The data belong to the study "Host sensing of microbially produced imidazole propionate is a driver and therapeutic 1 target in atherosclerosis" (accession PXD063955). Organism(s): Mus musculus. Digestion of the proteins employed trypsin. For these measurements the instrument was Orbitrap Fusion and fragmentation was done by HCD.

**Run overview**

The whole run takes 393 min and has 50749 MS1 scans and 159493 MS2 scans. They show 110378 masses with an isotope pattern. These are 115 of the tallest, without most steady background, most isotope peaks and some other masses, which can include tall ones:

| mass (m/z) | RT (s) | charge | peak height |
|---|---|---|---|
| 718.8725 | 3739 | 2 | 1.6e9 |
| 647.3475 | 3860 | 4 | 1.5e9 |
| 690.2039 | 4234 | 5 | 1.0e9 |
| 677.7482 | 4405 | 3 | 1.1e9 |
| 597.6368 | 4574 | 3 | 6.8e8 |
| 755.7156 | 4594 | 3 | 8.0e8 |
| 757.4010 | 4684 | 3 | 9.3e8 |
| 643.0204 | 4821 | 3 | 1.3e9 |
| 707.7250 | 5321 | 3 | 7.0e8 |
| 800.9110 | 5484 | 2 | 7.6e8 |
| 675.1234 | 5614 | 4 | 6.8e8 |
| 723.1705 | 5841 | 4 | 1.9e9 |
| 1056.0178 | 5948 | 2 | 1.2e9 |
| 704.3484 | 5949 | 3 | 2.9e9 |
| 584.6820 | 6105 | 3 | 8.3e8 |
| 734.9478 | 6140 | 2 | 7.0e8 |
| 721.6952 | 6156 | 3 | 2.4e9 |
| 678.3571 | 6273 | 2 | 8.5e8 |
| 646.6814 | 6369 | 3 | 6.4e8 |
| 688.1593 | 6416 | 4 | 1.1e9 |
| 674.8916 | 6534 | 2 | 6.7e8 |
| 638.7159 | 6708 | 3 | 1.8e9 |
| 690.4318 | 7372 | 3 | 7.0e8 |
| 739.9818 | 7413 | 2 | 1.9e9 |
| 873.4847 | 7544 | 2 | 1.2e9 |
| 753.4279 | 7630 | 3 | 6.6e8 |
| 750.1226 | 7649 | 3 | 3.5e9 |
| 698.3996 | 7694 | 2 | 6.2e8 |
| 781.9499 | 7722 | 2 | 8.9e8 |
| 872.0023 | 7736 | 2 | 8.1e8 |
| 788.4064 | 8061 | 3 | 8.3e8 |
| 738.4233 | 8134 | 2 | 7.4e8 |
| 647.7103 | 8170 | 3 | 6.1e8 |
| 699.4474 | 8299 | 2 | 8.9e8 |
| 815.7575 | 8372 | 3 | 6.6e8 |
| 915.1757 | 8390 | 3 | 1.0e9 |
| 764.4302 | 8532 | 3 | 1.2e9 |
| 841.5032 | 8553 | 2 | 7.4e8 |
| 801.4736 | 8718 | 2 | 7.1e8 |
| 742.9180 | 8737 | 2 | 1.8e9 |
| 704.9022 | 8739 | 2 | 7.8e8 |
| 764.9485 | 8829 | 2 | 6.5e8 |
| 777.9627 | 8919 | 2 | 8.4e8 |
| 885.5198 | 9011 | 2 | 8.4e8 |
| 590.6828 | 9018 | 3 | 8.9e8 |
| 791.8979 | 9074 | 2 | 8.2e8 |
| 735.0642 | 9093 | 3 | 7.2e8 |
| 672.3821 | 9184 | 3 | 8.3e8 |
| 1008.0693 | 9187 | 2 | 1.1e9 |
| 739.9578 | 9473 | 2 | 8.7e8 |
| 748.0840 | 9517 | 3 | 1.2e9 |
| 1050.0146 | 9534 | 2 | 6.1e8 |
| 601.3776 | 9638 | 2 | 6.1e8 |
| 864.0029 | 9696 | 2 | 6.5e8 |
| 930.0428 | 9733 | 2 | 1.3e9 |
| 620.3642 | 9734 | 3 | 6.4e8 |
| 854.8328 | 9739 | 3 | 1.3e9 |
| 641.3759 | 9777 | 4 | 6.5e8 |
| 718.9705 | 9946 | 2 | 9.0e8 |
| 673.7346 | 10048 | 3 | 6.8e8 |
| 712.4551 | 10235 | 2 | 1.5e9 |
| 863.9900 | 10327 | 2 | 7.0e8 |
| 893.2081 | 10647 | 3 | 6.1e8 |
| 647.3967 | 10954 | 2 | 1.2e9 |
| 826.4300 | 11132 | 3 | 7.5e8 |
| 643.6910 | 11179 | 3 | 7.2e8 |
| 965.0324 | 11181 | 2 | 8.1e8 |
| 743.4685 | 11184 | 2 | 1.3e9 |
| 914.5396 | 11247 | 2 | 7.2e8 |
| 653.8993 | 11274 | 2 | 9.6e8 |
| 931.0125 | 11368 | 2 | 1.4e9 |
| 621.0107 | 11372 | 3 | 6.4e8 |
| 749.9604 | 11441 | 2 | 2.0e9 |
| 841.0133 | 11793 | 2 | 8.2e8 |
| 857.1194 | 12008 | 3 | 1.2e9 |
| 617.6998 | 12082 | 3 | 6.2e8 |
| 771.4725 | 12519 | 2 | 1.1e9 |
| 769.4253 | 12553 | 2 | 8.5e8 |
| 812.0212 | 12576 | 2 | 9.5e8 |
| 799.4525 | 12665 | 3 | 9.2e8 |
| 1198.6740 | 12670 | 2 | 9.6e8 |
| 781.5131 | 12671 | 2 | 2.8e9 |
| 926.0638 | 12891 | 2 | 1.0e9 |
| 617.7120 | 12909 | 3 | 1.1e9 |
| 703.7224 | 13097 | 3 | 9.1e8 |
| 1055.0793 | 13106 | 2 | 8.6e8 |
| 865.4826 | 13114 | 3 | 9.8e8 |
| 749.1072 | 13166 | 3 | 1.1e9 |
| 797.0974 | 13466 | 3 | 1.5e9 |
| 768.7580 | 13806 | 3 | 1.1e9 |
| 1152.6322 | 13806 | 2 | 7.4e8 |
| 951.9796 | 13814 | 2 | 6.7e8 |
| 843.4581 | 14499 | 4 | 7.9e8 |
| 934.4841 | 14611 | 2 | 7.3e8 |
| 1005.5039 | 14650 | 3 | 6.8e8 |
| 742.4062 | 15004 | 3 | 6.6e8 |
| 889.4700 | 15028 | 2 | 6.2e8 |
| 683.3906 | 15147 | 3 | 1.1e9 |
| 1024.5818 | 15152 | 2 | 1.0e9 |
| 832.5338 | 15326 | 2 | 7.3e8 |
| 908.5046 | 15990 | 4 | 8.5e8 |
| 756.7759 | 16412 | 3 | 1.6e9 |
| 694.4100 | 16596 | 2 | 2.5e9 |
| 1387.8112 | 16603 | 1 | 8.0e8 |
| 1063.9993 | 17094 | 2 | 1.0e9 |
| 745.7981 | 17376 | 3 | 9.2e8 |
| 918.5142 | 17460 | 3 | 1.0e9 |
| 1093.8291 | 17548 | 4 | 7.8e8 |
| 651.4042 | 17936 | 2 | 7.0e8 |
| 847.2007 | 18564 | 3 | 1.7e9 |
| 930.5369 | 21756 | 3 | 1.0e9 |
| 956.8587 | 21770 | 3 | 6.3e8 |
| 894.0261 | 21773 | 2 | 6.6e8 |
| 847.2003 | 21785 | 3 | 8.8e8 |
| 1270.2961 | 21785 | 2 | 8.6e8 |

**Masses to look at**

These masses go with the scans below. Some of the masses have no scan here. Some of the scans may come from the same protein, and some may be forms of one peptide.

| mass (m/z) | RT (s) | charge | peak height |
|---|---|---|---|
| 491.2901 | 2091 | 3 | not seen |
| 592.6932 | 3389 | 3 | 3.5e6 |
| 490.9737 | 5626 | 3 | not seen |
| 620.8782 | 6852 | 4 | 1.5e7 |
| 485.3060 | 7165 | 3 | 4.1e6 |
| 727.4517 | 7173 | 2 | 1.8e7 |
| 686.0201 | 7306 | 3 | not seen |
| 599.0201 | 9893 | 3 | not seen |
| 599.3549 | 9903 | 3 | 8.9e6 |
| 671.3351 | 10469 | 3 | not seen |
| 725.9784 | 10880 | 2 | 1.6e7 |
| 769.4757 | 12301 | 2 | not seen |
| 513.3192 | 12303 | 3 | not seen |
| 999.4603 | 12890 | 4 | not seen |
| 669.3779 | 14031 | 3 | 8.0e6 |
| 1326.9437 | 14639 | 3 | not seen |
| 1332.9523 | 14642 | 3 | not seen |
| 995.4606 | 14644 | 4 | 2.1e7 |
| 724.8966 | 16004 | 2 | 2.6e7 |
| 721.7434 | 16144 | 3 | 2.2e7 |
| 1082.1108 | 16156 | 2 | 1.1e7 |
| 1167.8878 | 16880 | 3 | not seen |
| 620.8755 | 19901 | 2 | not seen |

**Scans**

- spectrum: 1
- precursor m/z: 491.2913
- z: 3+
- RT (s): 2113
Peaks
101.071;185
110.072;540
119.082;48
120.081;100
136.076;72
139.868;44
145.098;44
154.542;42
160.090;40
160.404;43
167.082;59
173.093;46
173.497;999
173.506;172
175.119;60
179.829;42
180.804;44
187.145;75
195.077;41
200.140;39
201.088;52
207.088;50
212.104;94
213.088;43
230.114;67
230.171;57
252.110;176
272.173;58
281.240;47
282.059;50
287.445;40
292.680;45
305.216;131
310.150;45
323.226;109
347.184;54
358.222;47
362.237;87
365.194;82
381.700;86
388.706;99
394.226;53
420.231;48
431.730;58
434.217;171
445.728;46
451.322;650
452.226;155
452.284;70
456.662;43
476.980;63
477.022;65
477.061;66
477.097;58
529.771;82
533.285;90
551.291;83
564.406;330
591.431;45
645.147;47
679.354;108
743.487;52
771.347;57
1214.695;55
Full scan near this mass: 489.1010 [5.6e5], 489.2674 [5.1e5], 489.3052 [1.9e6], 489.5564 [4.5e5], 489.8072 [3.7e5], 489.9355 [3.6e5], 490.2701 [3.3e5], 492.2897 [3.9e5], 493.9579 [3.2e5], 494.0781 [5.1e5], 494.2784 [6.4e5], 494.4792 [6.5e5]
Possible sequences:
1. HNLSVQTQIK(tmtpro) | very high
Annotated peaks: 451.322 y1, 564.406 y2, 252.110 b2, 365.194 b3, 452.226 b4, 551.291 b5, 679.354 b6, 452.284 y5-H2O²⁺, 347.184 b3-H2O, 434.217 b4-H2O, 533.285 b5-H2O, 381.700 b7-H2O²⁺, 445.728 b8-H2O²⁺, 101.071 immonium Q, 110.072 immonium H, 305.216 tag ion

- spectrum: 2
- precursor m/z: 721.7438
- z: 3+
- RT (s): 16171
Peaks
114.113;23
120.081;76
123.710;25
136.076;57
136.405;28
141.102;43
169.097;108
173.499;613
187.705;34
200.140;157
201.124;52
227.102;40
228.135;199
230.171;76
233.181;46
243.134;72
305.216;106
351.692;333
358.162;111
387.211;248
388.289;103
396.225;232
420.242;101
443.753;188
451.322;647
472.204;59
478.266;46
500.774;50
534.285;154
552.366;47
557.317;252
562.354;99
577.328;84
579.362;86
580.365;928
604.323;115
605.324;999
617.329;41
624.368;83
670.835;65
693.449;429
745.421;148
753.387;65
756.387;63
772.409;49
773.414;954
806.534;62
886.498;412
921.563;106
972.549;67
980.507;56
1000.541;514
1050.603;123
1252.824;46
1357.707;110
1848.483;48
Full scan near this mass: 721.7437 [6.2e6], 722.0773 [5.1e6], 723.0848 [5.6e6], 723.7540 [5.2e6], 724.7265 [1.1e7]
Possible sequences:
1. (tmtpro)-DNAPALNIEDLIEK(tmtpro) | very high
Annotated peaks: 451.322 y1, 580.365 y2, 693.449 y3, 806.534 y4, 921.563 y5, 1050.603 y6, 420.242 b1, 534.285 b2, 605.324 b3, 773.414 b5, 886.498 b6, 1000.541 b7, 1357.707 b10, 562.354 y2-H2O, 756.387 b5-NH3, 577.328 a3, 745.421 a5, 972.549 a7, 141.102 AP-CO internal, 169.097 AP internal, 200.140 LN-CO internal, 228.135 LN internal, 243.134 IE internal, 358.162 IED internal, 396.225 PALN internal, 472.204 NIED internal, 305.216 tag ion

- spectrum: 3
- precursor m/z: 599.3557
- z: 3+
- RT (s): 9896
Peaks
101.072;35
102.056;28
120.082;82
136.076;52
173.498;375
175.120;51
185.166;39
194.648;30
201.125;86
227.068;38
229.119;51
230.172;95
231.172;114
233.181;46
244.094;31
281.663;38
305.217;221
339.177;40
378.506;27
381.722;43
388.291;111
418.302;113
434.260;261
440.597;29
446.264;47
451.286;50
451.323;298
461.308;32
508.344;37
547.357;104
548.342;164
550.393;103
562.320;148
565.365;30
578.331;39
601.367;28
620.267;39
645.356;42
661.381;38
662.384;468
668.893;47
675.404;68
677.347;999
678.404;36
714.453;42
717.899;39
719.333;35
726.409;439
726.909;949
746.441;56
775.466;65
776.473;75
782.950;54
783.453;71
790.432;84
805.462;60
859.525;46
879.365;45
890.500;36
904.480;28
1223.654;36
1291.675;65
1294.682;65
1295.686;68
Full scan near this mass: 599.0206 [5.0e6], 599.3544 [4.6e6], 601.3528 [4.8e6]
Possible sequences:
1. (tmtpro)-EQDINK(tmtpro)DLVI with an M+1 precursor | very high
Annotated peaks: 231.172 y2, 434.260 b1, 562.320 b2, 677.347 b3, 790.432 b4, 904.480 b5, 668.893 b6²⁺, 726.409 b7²⁺, 782.950 b8²⁺, 717.899 b7-NH3²⁺, 662.384 NK(tmtpro)D internal, 775.466 DINK(tmtpro) internal, 101.072 immonium Q, 102.056 immonium E, 305.217 tag ion, 726.909 b7²⁺ isotope, 776.473 DINK(tmtpro) internal isotope, 783.453 b8²⁺ isotope

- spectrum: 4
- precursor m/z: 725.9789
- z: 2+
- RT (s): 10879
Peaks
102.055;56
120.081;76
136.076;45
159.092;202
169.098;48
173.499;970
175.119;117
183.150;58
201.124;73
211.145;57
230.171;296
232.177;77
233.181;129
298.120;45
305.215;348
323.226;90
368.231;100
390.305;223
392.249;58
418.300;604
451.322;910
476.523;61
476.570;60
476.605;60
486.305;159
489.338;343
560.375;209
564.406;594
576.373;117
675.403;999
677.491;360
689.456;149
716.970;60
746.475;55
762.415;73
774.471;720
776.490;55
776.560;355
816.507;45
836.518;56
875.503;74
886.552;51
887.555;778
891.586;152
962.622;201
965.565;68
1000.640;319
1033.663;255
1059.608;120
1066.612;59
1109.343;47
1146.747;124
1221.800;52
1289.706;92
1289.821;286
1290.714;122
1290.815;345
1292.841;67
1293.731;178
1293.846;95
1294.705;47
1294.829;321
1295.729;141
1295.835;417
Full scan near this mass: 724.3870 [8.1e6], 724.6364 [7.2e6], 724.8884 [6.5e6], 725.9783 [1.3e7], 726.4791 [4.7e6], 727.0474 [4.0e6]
Possible sequences:
1. (tmtpro)-LAADVILK(tmtpro) | very high
Annotated peaks: 451.322 y1, 564.406 y2, 677.491 y3, 776.560 y4, 891.586 y5, 962.622 y6, 1033.663 y7, 418.300 b1, 489.338 b2, 560.375 b3, 675.403 b4, 774.471 b5, 887.555 b6, 1000.640 b7, 390.305 a1, 746.475 a5, 716.970 p-H2O²⁺, 305.215 tag ion

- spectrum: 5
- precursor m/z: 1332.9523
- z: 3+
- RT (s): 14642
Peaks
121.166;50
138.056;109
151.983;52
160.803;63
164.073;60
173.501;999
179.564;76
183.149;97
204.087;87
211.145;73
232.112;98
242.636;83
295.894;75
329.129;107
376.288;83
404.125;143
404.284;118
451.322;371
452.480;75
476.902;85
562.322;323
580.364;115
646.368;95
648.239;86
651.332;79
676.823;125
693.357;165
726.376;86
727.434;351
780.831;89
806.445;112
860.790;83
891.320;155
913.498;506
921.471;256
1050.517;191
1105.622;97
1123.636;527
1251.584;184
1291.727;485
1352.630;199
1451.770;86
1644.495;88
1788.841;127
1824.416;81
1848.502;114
Possible sequences:
1. (tmtpro)-VC(cam)ELDESNTPM(ox)C(cam)VC(cam)QDPTSC(cam)PAPIGEFEK(tmtpro) with an M+2 precursor | high
2. (tmtpro)-VC(cam)ELDESNTP(ox)MC(cam)VC(cam)QDPTSC(cam)PAPIGEFEK(tmtpro) with an M+2 precursor | very low
3. (tmtpro)-VC(cam)ELDESNTPMC(cam)VC(cam)QDP(ox)TSC(cam)PAPIGEFEK(tmtpro) with an M+2 precursor | very low
Annotated peaks under the best match: 451.322 y1, 580.364 y2, 727.434 y3, 913.498 y5, 1123.636 y7, 562.322 y7²⁺, 1291.727 y9, 646.368 y9²⁺, 1451.770 y10, 726.376 y10²⁺, 404.284 b1, 693.357 b3, 806.445 b4, 921.471 b5, 1050.517 b6, 1251.584 b8, 1352.630 b9, 1105.622 y7-H2O, 376.288 a1, 183.149 PI-CO internal, 211.145 PI internal, 329.129 C(cam)PA internal, 404.125 C(cam)QD internal

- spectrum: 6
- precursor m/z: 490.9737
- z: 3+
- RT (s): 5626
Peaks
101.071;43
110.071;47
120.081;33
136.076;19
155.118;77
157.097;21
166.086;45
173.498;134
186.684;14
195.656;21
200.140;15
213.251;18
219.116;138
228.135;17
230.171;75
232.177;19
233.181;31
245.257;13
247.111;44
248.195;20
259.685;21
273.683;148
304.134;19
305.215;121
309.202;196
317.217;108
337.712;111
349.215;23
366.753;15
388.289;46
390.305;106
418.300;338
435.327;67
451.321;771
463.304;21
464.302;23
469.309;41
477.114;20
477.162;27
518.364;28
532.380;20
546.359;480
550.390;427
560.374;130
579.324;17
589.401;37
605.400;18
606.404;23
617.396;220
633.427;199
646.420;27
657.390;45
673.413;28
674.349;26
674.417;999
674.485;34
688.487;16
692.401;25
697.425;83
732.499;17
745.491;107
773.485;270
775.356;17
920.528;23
Possible sequences:
1. (tmtpro)-LQAGVM(ox)VK(tmtpro) with an M+1 precursor | very high
Annotated peaks: 451.321 y1, 550.390 y2, 697.425 y3, 349.215 y3²⁺, 418.300 b1, 546.359 b2, 617.396 b3, 674.417 b4, 773.485 b5, 920.528 b6, 532.380 y2-H2O, 633.427 y3-CH4SO, 317.217 y3-CH4SO²⁺, 732.499 y4-CH4SO, 657.390 b4-NH3, 390.305 a1, 518.364 a2, 589.401 a3, 646.420 a4, 745.491 a5, 469.309 p-CH4SO³⁺, 157.097 GV internal, 219.116 VM(ox)-CO internal, 228.135 AGV internal, 247.111 VM(ox) internal, 304.134 GVM(ox) internal, 101.071 immonium Q, 305.215 tag ion

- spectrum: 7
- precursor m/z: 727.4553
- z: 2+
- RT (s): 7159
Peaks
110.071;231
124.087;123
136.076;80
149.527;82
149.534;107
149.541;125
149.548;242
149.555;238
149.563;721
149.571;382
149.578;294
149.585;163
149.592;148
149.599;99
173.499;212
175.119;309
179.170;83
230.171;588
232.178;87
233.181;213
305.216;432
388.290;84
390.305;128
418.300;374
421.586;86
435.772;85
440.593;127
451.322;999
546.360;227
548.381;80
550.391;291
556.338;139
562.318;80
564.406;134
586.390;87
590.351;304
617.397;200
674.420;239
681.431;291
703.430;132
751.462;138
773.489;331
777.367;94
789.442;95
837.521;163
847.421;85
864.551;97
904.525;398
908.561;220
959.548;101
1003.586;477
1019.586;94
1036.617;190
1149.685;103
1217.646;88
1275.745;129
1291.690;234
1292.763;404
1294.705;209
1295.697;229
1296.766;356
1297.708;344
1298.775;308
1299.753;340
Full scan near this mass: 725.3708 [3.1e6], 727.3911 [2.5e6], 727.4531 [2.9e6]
Possible sequences:
1. (tmtpro)-LQAGVMVK(tmtpro) | very high
Annotated peaks: 451.322 y1, 550.391 y2, 681.431 y3, 837.521 y5, 908.561 y6, 1036.617 y7, 418.300 b1, 546.360 b2, 617.397 b3, 674.420 b4, 773.489 b5, 904.525 b6, 1019.586 y7-NH3, 390.305 a1, 305.216 tag ion

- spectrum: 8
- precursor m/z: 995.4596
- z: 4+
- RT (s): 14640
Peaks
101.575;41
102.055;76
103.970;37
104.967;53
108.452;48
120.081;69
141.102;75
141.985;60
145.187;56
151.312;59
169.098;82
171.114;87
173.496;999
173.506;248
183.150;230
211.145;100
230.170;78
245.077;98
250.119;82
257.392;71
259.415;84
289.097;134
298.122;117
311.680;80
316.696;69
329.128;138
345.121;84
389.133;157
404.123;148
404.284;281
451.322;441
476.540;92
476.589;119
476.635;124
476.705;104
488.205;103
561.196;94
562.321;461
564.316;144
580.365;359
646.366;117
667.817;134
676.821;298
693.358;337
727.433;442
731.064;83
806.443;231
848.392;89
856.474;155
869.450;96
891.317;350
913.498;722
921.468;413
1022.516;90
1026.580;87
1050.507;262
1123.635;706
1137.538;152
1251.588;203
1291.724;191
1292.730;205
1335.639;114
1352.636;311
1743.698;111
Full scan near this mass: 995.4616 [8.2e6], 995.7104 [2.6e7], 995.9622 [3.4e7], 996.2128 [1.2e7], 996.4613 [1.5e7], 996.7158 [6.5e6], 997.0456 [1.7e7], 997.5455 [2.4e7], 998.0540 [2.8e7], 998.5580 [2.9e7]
Possible sequences:
1. (tmtpro)-VC(cam)ELDESNTPMC(cam)VC(cam)QDPTSC(cam)PAPIGEFEK(tmtpro) | very high
Annotated peaks: 451.322 y1, 580.365 y2, 727.433 y3, 856.474 y4, 913.498 y5, 1026.580 y6, 1123.635 y7, 562.321 y7²⁺, 1291.724 y9, 646.366 y9²⁺, 404.284 b1, 564.316 b2, 693.358 b3, 806.443 b4, 921.468 b5, 1050.507 b6, 1137.538 b7, 1251.588 b8, 1352.636 b9, 1022.516 a6, 141.102 PA-CO internal, 169.098 PA internal, 171.114 IG internal, 183.150 PI-CO internal, 211.145 PI internal, 245.077 DE internal, 289.097 C(cam)Q internal, 329.128 C(cam)PA internal, 345.121 SC(cam)P internal, 389.133 PMC(cam) internal, 404.123 C(cam)QD internal, 488.205 PMC(cam)V internal, 102.055 immonium E, 120.081 immonium F, 1292.730 y9 isotope

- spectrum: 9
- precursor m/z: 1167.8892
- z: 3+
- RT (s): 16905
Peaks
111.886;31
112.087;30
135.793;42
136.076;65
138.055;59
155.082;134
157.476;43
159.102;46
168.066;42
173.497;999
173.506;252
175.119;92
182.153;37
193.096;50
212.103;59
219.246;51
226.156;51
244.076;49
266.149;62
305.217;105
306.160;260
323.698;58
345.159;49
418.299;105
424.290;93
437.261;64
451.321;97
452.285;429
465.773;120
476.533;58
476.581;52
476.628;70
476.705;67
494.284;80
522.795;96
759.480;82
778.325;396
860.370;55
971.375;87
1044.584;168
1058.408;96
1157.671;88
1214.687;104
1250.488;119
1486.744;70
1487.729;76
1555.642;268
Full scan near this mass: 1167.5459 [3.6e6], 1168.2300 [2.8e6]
Possible sequences: unassigned

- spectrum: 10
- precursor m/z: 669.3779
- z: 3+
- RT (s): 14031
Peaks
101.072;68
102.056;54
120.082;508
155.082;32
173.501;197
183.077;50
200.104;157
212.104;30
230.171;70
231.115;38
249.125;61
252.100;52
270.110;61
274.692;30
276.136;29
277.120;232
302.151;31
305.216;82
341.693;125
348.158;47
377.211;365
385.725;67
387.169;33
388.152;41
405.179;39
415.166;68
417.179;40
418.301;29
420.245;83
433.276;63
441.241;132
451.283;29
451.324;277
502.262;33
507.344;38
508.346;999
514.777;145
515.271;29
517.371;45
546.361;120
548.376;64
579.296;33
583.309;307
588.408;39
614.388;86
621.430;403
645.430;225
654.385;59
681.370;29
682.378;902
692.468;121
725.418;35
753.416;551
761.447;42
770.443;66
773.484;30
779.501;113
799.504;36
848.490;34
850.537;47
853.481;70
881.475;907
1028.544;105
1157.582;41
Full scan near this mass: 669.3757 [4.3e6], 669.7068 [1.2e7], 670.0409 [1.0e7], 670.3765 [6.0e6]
Possible sequences:
1. (tmtpro)-QLVPGMEVSFYK(tmtpro) | very high
Annotated peaks: 451.324 y1, 614.388 y2, 848.490 y4, 681.370 y9²⁺, 433.276 b1, 546.361 b2, 645.430 b3, 799.504 b5, 101.072 immonium Q, 102.056 immonium E, 120.082 immonium F, 305.216 tag ion
Further peaks fit a co-eluting peptide: (tmtpro)-DYVAQFEASALGK(tmtpro) (3+, m/z 669.70): 508.346 y2, 583.309 b2, 621.430 y3, 682.378 b3, 692.468 y4, 753.416 b4, 779.501 y5, 850.537 y6, 881.475 b5, 1028.544 b6, 1157.582 b7

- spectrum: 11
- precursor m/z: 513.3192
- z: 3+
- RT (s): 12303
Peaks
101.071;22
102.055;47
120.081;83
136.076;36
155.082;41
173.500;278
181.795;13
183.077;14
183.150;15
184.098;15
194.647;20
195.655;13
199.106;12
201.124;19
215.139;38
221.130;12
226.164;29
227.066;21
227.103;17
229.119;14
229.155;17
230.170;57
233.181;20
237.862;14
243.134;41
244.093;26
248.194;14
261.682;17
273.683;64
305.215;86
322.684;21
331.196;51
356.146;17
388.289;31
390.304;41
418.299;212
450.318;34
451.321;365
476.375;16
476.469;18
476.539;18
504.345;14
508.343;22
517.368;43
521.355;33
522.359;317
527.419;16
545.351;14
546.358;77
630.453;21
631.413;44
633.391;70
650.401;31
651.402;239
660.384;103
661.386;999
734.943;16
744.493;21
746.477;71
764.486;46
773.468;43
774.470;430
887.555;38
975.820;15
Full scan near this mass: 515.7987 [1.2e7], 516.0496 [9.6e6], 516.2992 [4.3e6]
Possible sequences:
1. (tmtpro)-LQDLLEAK(tmtpro) | very high
Annotated peaks: 451.321 y1, 226.164 y1²⁺, 522.359 y2, 261.682 y2²⁺, 651.402 y3, 764.486 y4, 418.299 b1, 546.358 b2, 661.386 b3, 774.470 b4, 887.555 b5, 504.345 y2-H2O, 746.477 y4-H2O, 390.304 a1, 633.391 a3, 201.124 DL-CO internal, 215.139 LE-CO internal, 229.119 DL internal, 243.134 LE internal, 244.093 QD internal, 101.071 immonium Q, 102.055 immonium E, 305.215 tag ion

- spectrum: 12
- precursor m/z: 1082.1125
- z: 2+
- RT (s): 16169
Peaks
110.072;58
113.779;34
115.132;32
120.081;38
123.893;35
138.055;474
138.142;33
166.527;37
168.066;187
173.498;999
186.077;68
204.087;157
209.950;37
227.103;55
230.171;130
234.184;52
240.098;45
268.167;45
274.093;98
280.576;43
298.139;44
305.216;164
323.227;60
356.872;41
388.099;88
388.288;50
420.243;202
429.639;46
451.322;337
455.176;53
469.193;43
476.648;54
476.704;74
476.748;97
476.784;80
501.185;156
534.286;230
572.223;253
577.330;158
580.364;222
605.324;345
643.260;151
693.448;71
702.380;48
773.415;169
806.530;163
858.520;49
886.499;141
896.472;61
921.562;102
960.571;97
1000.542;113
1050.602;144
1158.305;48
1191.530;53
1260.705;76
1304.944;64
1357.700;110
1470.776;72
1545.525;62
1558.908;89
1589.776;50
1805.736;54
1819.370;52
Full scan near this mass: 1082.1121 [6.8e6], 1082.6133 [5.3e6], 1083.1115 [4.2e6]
The same neutral mass as scan 2, at another charge and at about the same time. The peaks in common include that scan's b7, b10, y1, y2, y3, y4, y5 and y6.
Possible sequences:
1. (tmtpro)-DNAPALNIEDLIEK(tmtpro) | very high
Annotated peaks: 451.322 y1, 580.364 y2, 693.448 y3, 806.530 y4, 921.562 y5, 1050.602 y6, 1558.908 y11, 420.243 b1, 534.286 b2, 605.324 b3, 702.380 b4, 773.415 b5, 886.499 b6, 1000.542 b7, 1357.700 b10, 1470.776 b11, 1260.705 y8-NH3, 577.330 a3, 305.216 tag ion

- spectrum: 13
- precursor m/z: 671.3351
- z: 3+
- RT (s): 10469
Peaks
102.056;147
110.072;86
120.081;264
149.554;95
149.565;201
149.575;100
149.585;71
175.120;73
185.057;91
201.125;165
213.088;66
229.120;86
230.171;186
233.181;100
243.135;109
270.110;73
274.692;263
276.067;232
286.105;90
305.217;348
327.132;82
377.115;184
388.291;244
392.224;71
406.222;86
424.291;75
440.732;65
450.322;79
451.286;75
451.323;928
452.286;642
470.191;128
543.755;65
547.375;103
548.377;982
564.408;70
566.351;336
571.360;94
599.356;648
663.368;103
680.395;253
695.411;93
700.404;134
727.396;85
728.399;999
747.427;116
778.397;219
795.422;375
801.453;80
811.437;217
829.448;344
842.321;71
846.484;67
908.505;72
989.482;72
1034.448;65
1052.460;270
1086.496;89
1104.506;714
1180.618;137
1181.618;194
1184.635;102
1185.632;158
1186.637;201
Possible sequences:
1. (tmtpro)-FFETC(cam)DLDNDK(tmtpro) | very high
Annotated peaks: 451.323 y1, 566.351 y2, 680.395 y3, 795.422 y4, 908.505 y5, 452.286 b1, 599.356 b2, 728.399 b3, 829.448 b4, 989.482 b5, 1104.506 b6, 663.368 y3-NH3, 778.397 y4-NH3, 811.437 b4-H2O, 1086.496 b6-H2O, 424.291 a1, 571.360 a2, 700.404 a3, 801.453 a4, 201.125 DL-CO internal, 229.120 DL internal, 276.067 C(cam)D internal, 377.115 TC(cam)D internal, 102.056 immonium E, 120.081 immonium F, 305.217 tag ion

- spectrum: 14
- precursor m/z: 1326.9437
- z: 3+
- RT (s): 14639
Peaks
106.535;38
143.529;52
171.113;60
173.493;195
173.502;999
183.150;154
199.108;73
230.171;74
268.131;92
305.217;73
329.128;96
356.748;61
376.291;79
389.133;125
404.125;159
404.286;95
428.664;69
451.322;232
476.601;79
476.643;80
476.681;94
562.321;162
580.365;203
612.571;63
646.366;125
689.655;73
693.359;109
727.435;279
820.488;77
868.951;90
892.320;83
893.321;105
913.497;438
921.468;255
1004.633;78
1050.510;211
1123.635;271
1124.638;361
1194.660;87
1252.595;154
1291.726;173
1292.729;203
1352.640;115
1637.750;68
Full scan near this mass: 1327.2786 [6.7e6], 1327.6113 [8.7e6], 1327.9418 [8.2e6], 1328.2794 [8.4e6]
Same neutral mass as scan 8, in a different charge state and at about the same time. Recurring here: that scan's y1, y2, y3, y5, y7, y7²⁺, y9 and y9²⁺.
Possible sequences:
1. (tmtpro)-VC(cam)ELDESNTPMC(cam)VC(cam)QDPTSC(cam)PAPIGEFEK(tmtpro) | high
Annotated peaks: 451.322 y1, 580.365 y2, 727.435 y3, 913.497 y5, 1123.635 y7, 562.321 y7²⁺, 1291.726 y9, 646.366 y9²⁺, 868.951 y13²⁺, 404.286 b1, 693.359 b3, 921.468 b5, 1050.510 b6, 1352.640 b9, 376.291 a1, 171.113 IG internal, 199.108 TP internal, 329.128 C(cam)PA internal, 389.133 PMC(cam) internal, 404.125 C(cam)QD internal, 305.217 tag ion, 1124.638 y7 isotope, 1292.729 y9 isotope

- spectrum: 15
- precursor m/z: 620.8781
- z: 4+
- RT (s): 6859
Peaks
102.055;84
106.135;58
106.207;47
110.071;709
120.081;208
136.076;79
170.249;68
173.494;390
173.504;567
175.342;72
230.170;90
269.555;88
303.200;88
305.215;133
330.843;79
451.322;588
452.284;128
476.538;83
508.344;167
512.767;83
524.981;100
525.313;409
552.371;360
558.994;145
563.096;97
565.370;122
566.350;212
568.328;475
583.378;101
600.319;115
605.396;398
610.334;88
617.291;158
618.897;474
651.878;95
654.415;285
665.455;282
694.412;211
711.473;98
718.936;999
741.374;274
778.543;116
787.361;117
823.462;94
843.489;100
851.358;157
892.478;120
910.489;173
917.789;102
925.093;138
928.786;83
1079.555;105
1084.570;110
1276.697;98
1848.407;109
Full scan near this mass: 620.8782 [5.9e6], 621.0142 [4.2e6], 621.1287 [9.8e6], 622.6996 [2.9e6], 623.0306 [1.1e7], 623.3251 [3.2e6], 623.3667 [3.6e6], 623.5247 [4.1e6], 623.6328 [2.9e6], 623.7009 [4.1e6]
Possible sequences:
1. (tmtpro)-K(tmtpro)LESVAAEHEILTK(tmtpro) | very high
Annotated peaks: 451.322 y1, 552.371 y2, 665.455 y3, 778.543 y4, 583.378 b5²⁺, 618.897 b6²⁺, 654.415 b7²⁺, 718.936 b8²⁺, 525.313 b9³⁺, 568.328 b10³⁺, 102.055 immonium E, 110.071 immonium H, 305.215 tag ion
Further peaks fit a co-eluting peptide: (tmtpro)-FLEESVSM(ox)SPEER (3+, m/z 620.64): 565.370 b2, 617.291 y5, 694.412 b3, 851.358 y7, 910.489 b5

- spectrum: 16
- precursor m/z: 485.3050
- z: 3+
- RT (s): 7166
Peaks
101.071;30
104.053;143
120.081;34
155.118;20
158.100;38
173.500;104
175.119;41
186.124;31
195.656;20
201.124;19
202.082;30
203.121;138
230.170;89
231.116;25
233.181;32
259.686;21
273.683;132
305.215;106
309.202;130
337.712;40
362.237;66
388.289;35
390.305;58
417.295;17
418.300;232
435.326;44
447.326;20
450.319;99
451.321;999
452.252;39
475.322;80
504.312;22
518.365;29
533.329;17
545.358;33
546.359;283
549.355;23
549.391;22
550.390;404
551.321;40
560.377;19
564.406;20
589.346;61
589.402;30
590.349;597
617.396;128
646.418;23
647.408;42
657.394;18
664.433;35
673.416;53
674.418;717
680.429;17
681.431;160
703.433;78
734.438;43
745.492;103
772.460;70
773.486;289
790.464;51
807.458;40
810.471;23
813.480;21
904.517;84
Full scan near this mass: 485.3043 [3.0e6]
The same neutral mass as scan 7, in a different charge state and at about the same time. The peaks in common include that scan's b1, b2, b3, b4, b5, y1, y2 and y3.
Possible sequences:
1. (tmtpro)-LQAGVMVK(tmtpro) | very high
Annotated peaks: 451.321 y1, 550.390 y2, 681.431 y3, 418.300 b1, 546.359 b2, 617.396 b3, 674.418 b4, 773.486 b5, 657.394 b4-NH3, 390.305 a1, 518.365 a2, 589.402 a3, 745.492 a5, 203.121 VM-CO internal, 231.116 VM internal, 101.071 immonium Q, 104.053 immonium M, 305.215 tag ion

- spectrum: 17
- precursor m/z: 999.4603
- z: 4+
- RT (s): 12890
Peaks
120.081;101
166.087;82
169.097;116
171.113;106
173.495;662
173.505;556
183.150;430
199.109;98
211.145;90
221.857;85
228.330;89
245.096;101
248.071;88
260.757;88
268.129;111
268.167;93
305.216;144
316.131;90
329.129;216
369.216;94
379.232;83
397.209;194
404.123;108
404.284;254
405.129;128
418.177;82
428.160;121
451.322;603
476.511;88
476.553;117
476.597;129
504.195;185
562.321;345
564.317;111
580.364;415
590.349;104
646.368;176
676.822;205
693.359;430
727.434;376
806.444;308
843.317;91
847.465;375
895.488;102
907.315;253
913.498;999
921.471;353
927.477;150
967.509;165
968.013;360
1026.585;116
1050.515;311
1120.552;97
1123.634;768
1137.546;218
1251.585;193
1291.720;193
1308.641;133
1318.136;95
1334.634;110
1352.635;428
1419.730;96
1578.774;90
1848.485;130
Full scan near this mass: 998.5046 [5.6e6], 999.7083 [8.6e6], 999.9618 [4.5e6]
Relative to scan 8, this peptide measures about 16.00 Da heavier. The peaks in common include that scan's y2, y3, y5, y6, y7, y7²⁺, y9 and y9²⁺.
Possible sequences:
1. (tmtpro)-VC(cam)ELDESNTPM(ox)C(cam)VC(cam)QDPTSC(cam)PAPIGEFEK(tmtpro) | very high
Annotated peaks: 451.322 y1, 580.364 y2, 727.434 y3, 913.498 y5, 1026.585 y6, 1123.634 y7, 562.321 y7²⁺, 1291.720 y9, 646.368 y9²⁺, 404.284 b1, 564.317 b2, 693.359 b3, 806.444 b4, 921.471 b5, 1050.515 b6, 1137.546 b7, 1251.585 b8, 1352.635 b9, 895.488 y5-H2O, 1334.634 b9-H2O, 169.097 PA internal, 171.113 IG internal, 183.150 PI-CO internal, 199.109 TP internal, 211.145 PI internal, 245.096 PM(ox) internal, 248.071 SC(cam) internal, 268.167 PIG internal, 329.129 C(cam)PA internal, 379.232 PAPI internal, 397.209 PIGE internal, 404.123 C(cam)QD internal, 405.129 PM(ox)C(cam) internal, 504.195 PM(ox)C(cam)V internal, 120.081 immonium F, 305.216 tag ion

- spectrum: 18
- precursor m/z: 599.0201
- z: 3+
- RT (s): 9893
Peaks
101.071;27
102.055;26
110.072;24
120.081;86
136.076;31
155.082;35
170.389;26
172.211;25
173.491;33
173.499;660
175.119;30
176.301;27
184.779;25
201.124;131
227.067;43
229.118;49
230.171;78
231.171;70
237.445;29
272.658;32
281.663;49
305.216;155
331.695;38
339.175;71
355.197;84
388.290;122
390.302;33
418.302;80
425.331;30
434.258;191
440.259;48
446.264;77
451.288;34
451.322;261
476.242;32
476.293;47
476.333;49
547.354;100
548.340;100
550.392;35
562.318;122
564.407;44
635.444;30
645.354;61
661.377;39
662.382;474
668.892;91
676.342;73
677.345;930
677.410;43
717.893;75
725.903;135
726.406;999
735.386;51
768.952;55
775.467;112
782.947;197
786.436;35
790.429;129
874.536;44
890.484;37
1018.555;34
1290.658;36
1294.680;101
Possible sequences:
1. (tmtpro)-EQDINK(tmtpro)DLVI | very high
Annotated peaks: 231.171 y2, 434.258 b1, 562.318 b2, 677.345 b3, 790.429 b4, 668.892 b6²⁺, 726.406 b7²⁺, 782.947 b8²⁺, 717.893 b7-NH3²⁺, 662.382 NK(tmtpro)D internal, 775.467 DINK(tmtpro) internal, 101.071 immonium Q, 102.055 immonium E, 305.216 tag ion

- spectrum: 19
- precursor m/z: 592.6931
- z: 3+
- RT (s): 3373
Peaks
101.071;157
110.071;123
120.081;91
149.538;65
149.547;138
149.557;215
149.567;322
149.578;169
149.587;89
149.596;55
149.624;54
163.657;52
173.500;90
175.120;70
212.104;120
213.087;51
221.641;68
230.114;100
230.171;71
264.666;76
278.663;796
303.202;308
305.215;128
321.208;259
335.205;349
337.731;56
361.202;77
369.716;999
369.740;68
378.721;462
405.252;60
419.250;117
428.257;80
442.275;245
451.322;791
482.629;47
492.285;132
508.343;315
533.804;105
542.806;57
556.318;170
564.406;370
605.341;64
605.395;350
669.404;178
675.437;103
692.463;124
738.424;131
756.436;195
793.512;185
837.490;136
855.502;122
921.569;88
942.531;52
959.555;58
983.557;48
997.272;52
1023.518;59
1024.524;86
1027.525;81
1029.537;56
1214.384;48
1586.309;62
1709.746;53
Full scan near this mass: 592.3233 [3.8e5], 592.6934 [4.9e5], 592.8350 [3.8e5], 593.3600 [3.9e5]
Relative to scan 1, the neutral mass is about 304.21 Da heavier. The peaks in common include scan 1's y1 and y2. Moved by the same mass: that scan's b2 to 556.318, b3 to 669.404, b4 to 756.436, b5 to 855.502, b6 to 983.557.
Possible sequences:
1. (tmtpro)-HNLSVQTQIK(tmtpro) | very high
Annotated peaks: 451.322 y1, 564.406 y2, 692.463 y3, 793.512 y4, 921.569 y5, 442.275 b1, 221.641 b1²⁺, 556.318 b2, 278.663 b2²⁺, 669.404 b3, 335.205 b3²⁺, 756.436 b4, 378.721 b4²⁺, 855.502 b5, 428.257 b5²⁺, 983.557 b6, 492.285 b6²⁺, 542.806 b7²⁺, 675.437 y3-NH3, 738.424 b4-H2O, 369.716 b4-H2O²⁺, 837.490 b5-H2O, 419.250 b5-H2O²⁺, 533.804 b7-H2O²⁺, 212.104 QT-H2O internal, 230.114 QT internal, 101.071 immonium Q, 110.071 immonium H, 305.215 tag ion

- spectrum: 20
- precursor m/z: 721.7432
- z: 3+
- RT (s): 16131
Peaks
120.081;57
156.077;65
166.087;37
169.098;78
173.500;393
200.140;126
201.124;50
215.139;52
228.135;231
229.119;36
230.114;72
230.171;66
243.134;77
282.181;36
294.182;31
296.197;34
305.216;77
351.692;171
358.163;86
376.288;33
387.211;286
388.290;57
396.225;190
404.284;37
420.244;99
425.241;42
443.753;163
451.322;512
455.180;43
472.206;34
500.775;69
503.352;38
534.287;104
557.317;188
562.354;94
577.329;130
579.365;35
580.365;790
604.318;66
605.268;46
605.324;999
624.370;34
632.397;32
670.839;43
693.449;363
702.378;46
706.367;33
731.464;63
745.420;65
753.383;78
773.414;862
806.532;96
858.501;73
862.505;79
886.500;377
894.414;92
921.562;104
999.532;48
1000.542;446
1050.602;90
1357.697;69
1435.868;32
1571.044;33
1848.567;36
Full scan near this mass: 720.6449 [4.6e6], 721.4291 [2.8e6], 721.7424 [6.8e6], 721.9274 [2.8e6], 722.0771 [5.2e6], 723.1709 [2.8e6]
Same precursor as scan 2. The peaks in common include that scan's b7, b10, y1, y2, y3, y4, y5 and y6.
Possible sequences:
1. (tmtpro)-DNAPALNIEDLIEK(tmtpro) | very high
Annotated peaks: 451.322 y1, 580.365 y2, 693.449 y3, 806.532 y4, 921.562 y5, 1050.602 y6, 420.244 b1, 534.287 b2, 605.324 b3, 702.378 b4, 773.414 b5, 886.500 b6, 1000.542 b7, 1357.697 b10, 562.354 y2-H2O, 577.329 a3, 745.420 a5, 858.501 a6, 169.098 AP internal, 200.140 LN-CO internal, 201.124 DL-CO internal, 215.139 IE-CO internal, 228.135 LN internal, 229.119 DL internal, 243.134 IE internal, 282.181 PAL internal, 358.163 IED internal, 396.225 PALN internal, 472.206 NIED internal, 305.216 tag ion

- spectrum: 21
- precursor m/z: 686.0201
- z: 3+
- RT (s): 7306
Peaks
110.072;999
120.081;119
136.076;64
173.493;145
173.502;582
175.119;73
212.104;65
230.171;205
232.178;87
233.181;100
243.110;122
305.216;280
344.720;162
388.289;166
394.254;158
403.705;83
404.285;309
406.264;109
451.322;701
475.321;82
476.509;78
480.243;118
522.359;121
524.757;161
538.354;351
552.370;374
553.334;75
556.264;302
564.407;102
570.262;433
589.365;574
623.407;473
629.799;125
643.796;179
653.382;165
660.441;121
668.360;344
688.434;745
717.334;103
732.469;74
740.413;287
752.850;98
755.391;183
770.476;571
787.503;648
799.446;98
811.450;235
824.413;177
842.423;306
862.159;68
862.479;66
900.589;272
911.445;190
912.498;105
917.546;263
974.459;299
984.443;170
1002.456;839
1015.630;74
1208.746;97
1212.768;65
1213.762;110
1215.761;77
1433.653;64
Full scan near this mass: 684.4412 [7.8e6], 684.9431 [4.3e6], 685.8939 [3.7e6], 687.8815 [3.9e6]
Possible sequences:
1. (tmtpro)-TFDSSC(cam)HFFATK(tmtpro) | very high
Annotated peaks: 451.322 y1, 552.370 y2, 623.407 y3, 770.476 y4, 917.546 y5, 406.264 b1, 553.334 b2, 668.360 b3, 755.391 b4, 842.423 b5, 1002.456 b6, 570.262 b7²⁺, 643.796 b8²⁺, 1433.653 b9, 717.334 b9²⁺, 752.850 b10²⁺, 824.413 b5-H2O, 984.443 b6-H2O, 974.459 a6, 110.072 immonium H, 120.081 immonium F, 305.216 tag ion

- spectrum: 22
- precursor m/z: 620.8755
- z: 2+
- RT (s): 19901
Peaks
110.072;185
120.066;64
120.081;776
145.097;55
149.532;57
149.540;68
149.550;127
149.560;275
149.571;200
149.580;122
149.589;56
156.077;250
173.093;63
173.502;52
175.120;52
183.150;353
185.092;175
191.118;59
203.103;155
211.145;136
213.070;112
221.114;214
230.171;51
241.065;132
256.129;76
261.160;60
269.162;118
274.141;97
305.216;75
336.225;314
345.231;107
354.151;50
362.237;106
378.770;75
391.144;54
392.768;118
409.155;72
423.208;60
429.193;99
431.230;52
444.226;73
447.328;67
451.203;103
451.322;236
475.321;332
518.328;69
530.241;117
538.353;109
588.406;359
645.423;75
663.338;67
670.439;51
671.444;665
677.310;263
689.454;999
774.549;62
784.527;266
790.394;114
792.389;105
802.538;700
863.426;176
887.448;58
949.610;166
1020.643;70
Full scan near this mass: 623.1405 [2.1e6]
Possible sequences:
1. (tmtpro)-GLLTLFATT | very high
Annotated peaks: 120.066 y1, 221.114 y2, 362.237 b1, 475.321 b2, 588.406 b3, 689.454 b4, 802.538 b5, 949.610 b6, 1020.643 b7, 203.103 y2-H2O, 274.141 y3-H2O, 671.444 b4-H2O, 784.527 b5-H2O, 447.328 a2, 145.097 AT-CO internal, 173.093 AT internal, 261.160 LF internal, 120.081 immonium F, 305.216 tag ion

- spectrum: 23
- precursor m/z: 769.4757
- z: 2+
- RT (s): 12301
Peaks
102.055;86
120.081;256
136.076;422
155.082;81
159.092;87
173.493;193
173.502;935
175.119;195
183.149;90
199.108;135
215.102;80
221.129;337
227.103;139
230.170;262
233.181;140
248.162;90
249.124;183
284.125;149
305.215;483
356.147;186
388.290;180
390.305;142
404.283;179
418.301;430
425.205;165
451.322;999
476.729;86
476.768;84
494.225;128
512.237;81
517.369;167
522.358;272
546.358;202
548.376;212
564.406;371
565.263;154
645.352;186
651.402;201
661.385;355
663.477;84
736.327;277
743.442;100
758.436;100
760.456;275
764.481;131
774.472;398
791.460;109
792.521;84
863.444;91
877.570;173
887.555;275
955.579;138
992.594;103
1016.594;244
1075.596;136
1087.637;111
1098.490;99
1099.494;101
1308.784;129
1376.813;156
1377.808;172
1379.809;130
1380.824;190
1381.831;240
The same neutral mass as scan 11, at another charge and at about the same time. Recurring here: that scan's b2, b3, b4, b5, y1, y2, y3 and y4.
Possible sequences:
1. (tmtpro)-LQDLLEAK(tmtpro) | very high
Annotated peaks: 451.322 y1, 522.358 y2, 651.402 y3, 764.481 y4, 877.570 y5, 992.594 y6, 418.301 b1, 546.358 b2, 661.385 b3, 774.472 b4, 887.555 b5, 1016.594 b6, 1087.637 b7, 390.305 a1, 102.055 immonium E, 305.215 tag ion

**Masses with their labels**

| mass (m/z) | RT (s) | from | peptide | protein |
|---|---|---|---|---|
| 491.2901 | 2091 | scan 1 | HNLSVQTQIK(tmtpro) | Cip2a |
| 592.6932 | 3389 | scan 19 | (tmtpro)-HNLSVQTQIK(tmtpro) | Cip2a |
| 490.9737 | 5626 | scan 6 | (tmtpro)-LQAGVM(ox)VK(tmtpro) with an M+1 precursor | Cip2a |
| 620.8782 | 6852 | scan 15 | (tmtpro)-K(tmtpro)LESVAAEHEILTK(tmtpro) | Cip2a |
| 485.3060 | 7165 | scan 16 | (tmtpro)-LQAGVMVK(tmtpro) | Cip2a |
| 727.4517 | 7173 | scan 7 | (tmtpro)-LQAGVMVK(tmtpro) | Cip2a |
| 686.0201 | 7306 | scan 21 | (tmtpro)-TFDSSC(cam)HFFATK(tmtpro) | Sparc |
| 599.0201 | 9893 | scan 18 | (tmtpro)-EQDINK(tmtpro)DLVI | Sparc |
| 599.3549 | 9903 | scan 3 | (tmtpro)-EQDINK(tmtpro)DLVI with an M+1 precursor | Sparc |
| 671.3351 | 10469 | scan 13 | (tmtpro)-FFETC(cam)DLDNDK(tmtpro) | Sparc |
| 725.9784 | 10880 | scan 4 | (tmtpro)-LAADVILK(tmtpro) | Cip2a |
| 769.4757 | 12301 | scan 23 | (tmtpro)-LQDLLEAK(tmtpro) | Cip2a |
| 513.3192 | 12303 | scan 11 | (tmtpro)-LQDLLEAK(tmtpro) | Cip2a |
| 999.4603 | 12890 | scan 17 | (tmtpro)-VC(cam)ELDESNTPM(ox)C(cam)VC(cam)QDPTSC(cam)PAPIGEFEK(tmtpro) | Sparc |
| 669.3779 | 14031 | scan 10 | (tmtpro)-QLVPGMEVSFYK(tmtpro) | Cip2a |
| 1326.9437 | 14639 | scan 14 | (tmtpro)-VC(cam)ELDESNTPMC(cam)VC(cam)QDPTSC(cam)PAPIGEFEK(tmtpro) | Sparc |
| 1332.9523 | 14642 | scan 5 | (tmtpro)-VC(cam)ELDESNTPM(ox)C(cam)VC(cam)QDPTSC(cam)PAPIGEFEK(tmtpro) with an M+2 precursor (site uncertain) | Sparc |
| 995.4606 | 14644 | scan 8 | (tmtpro)-VC(cam)ELDESNTPMC(cam)VC(cam)QDPTSC(cam)PAPIGEFEK(tmtpro) | Sparc |
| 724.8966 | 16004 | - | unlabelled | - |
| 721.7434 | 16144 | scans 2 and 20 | (tmtpro)-DNAPALNIEDLIEK(tmtpro) | Cip2a |
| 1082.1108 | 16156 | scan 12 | (tmtpro)-DNAPALNIEDLIEK(tmtpro) | Cip2a |
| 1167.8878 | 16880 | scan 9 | unlabelled | - |
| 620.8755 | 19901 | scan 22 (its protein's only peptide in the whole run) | (tmtpro)-GLLTLFATT | Dpm1 (rests on one peptide) |

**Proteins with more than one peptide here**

- Scans 1, 2, 4, 6, 7, 10, 11, 12, 15, 16, 19, 20 and 23: 7 peptides of Protein CIP2A (Cip2a, Q8BWY9). These scans cover residues 174-183, 475-482, 492-503, 592-613, 642-649 and 718-731 of its 907 residues.
- Scans 3, 5, 8, 13, 14, 17, 18 and 21: 4 peptides of SPARC (Sparc, P07214). These scans cover residues 81-109, 117-128, 268-278 and 293-302 of its 302 residues.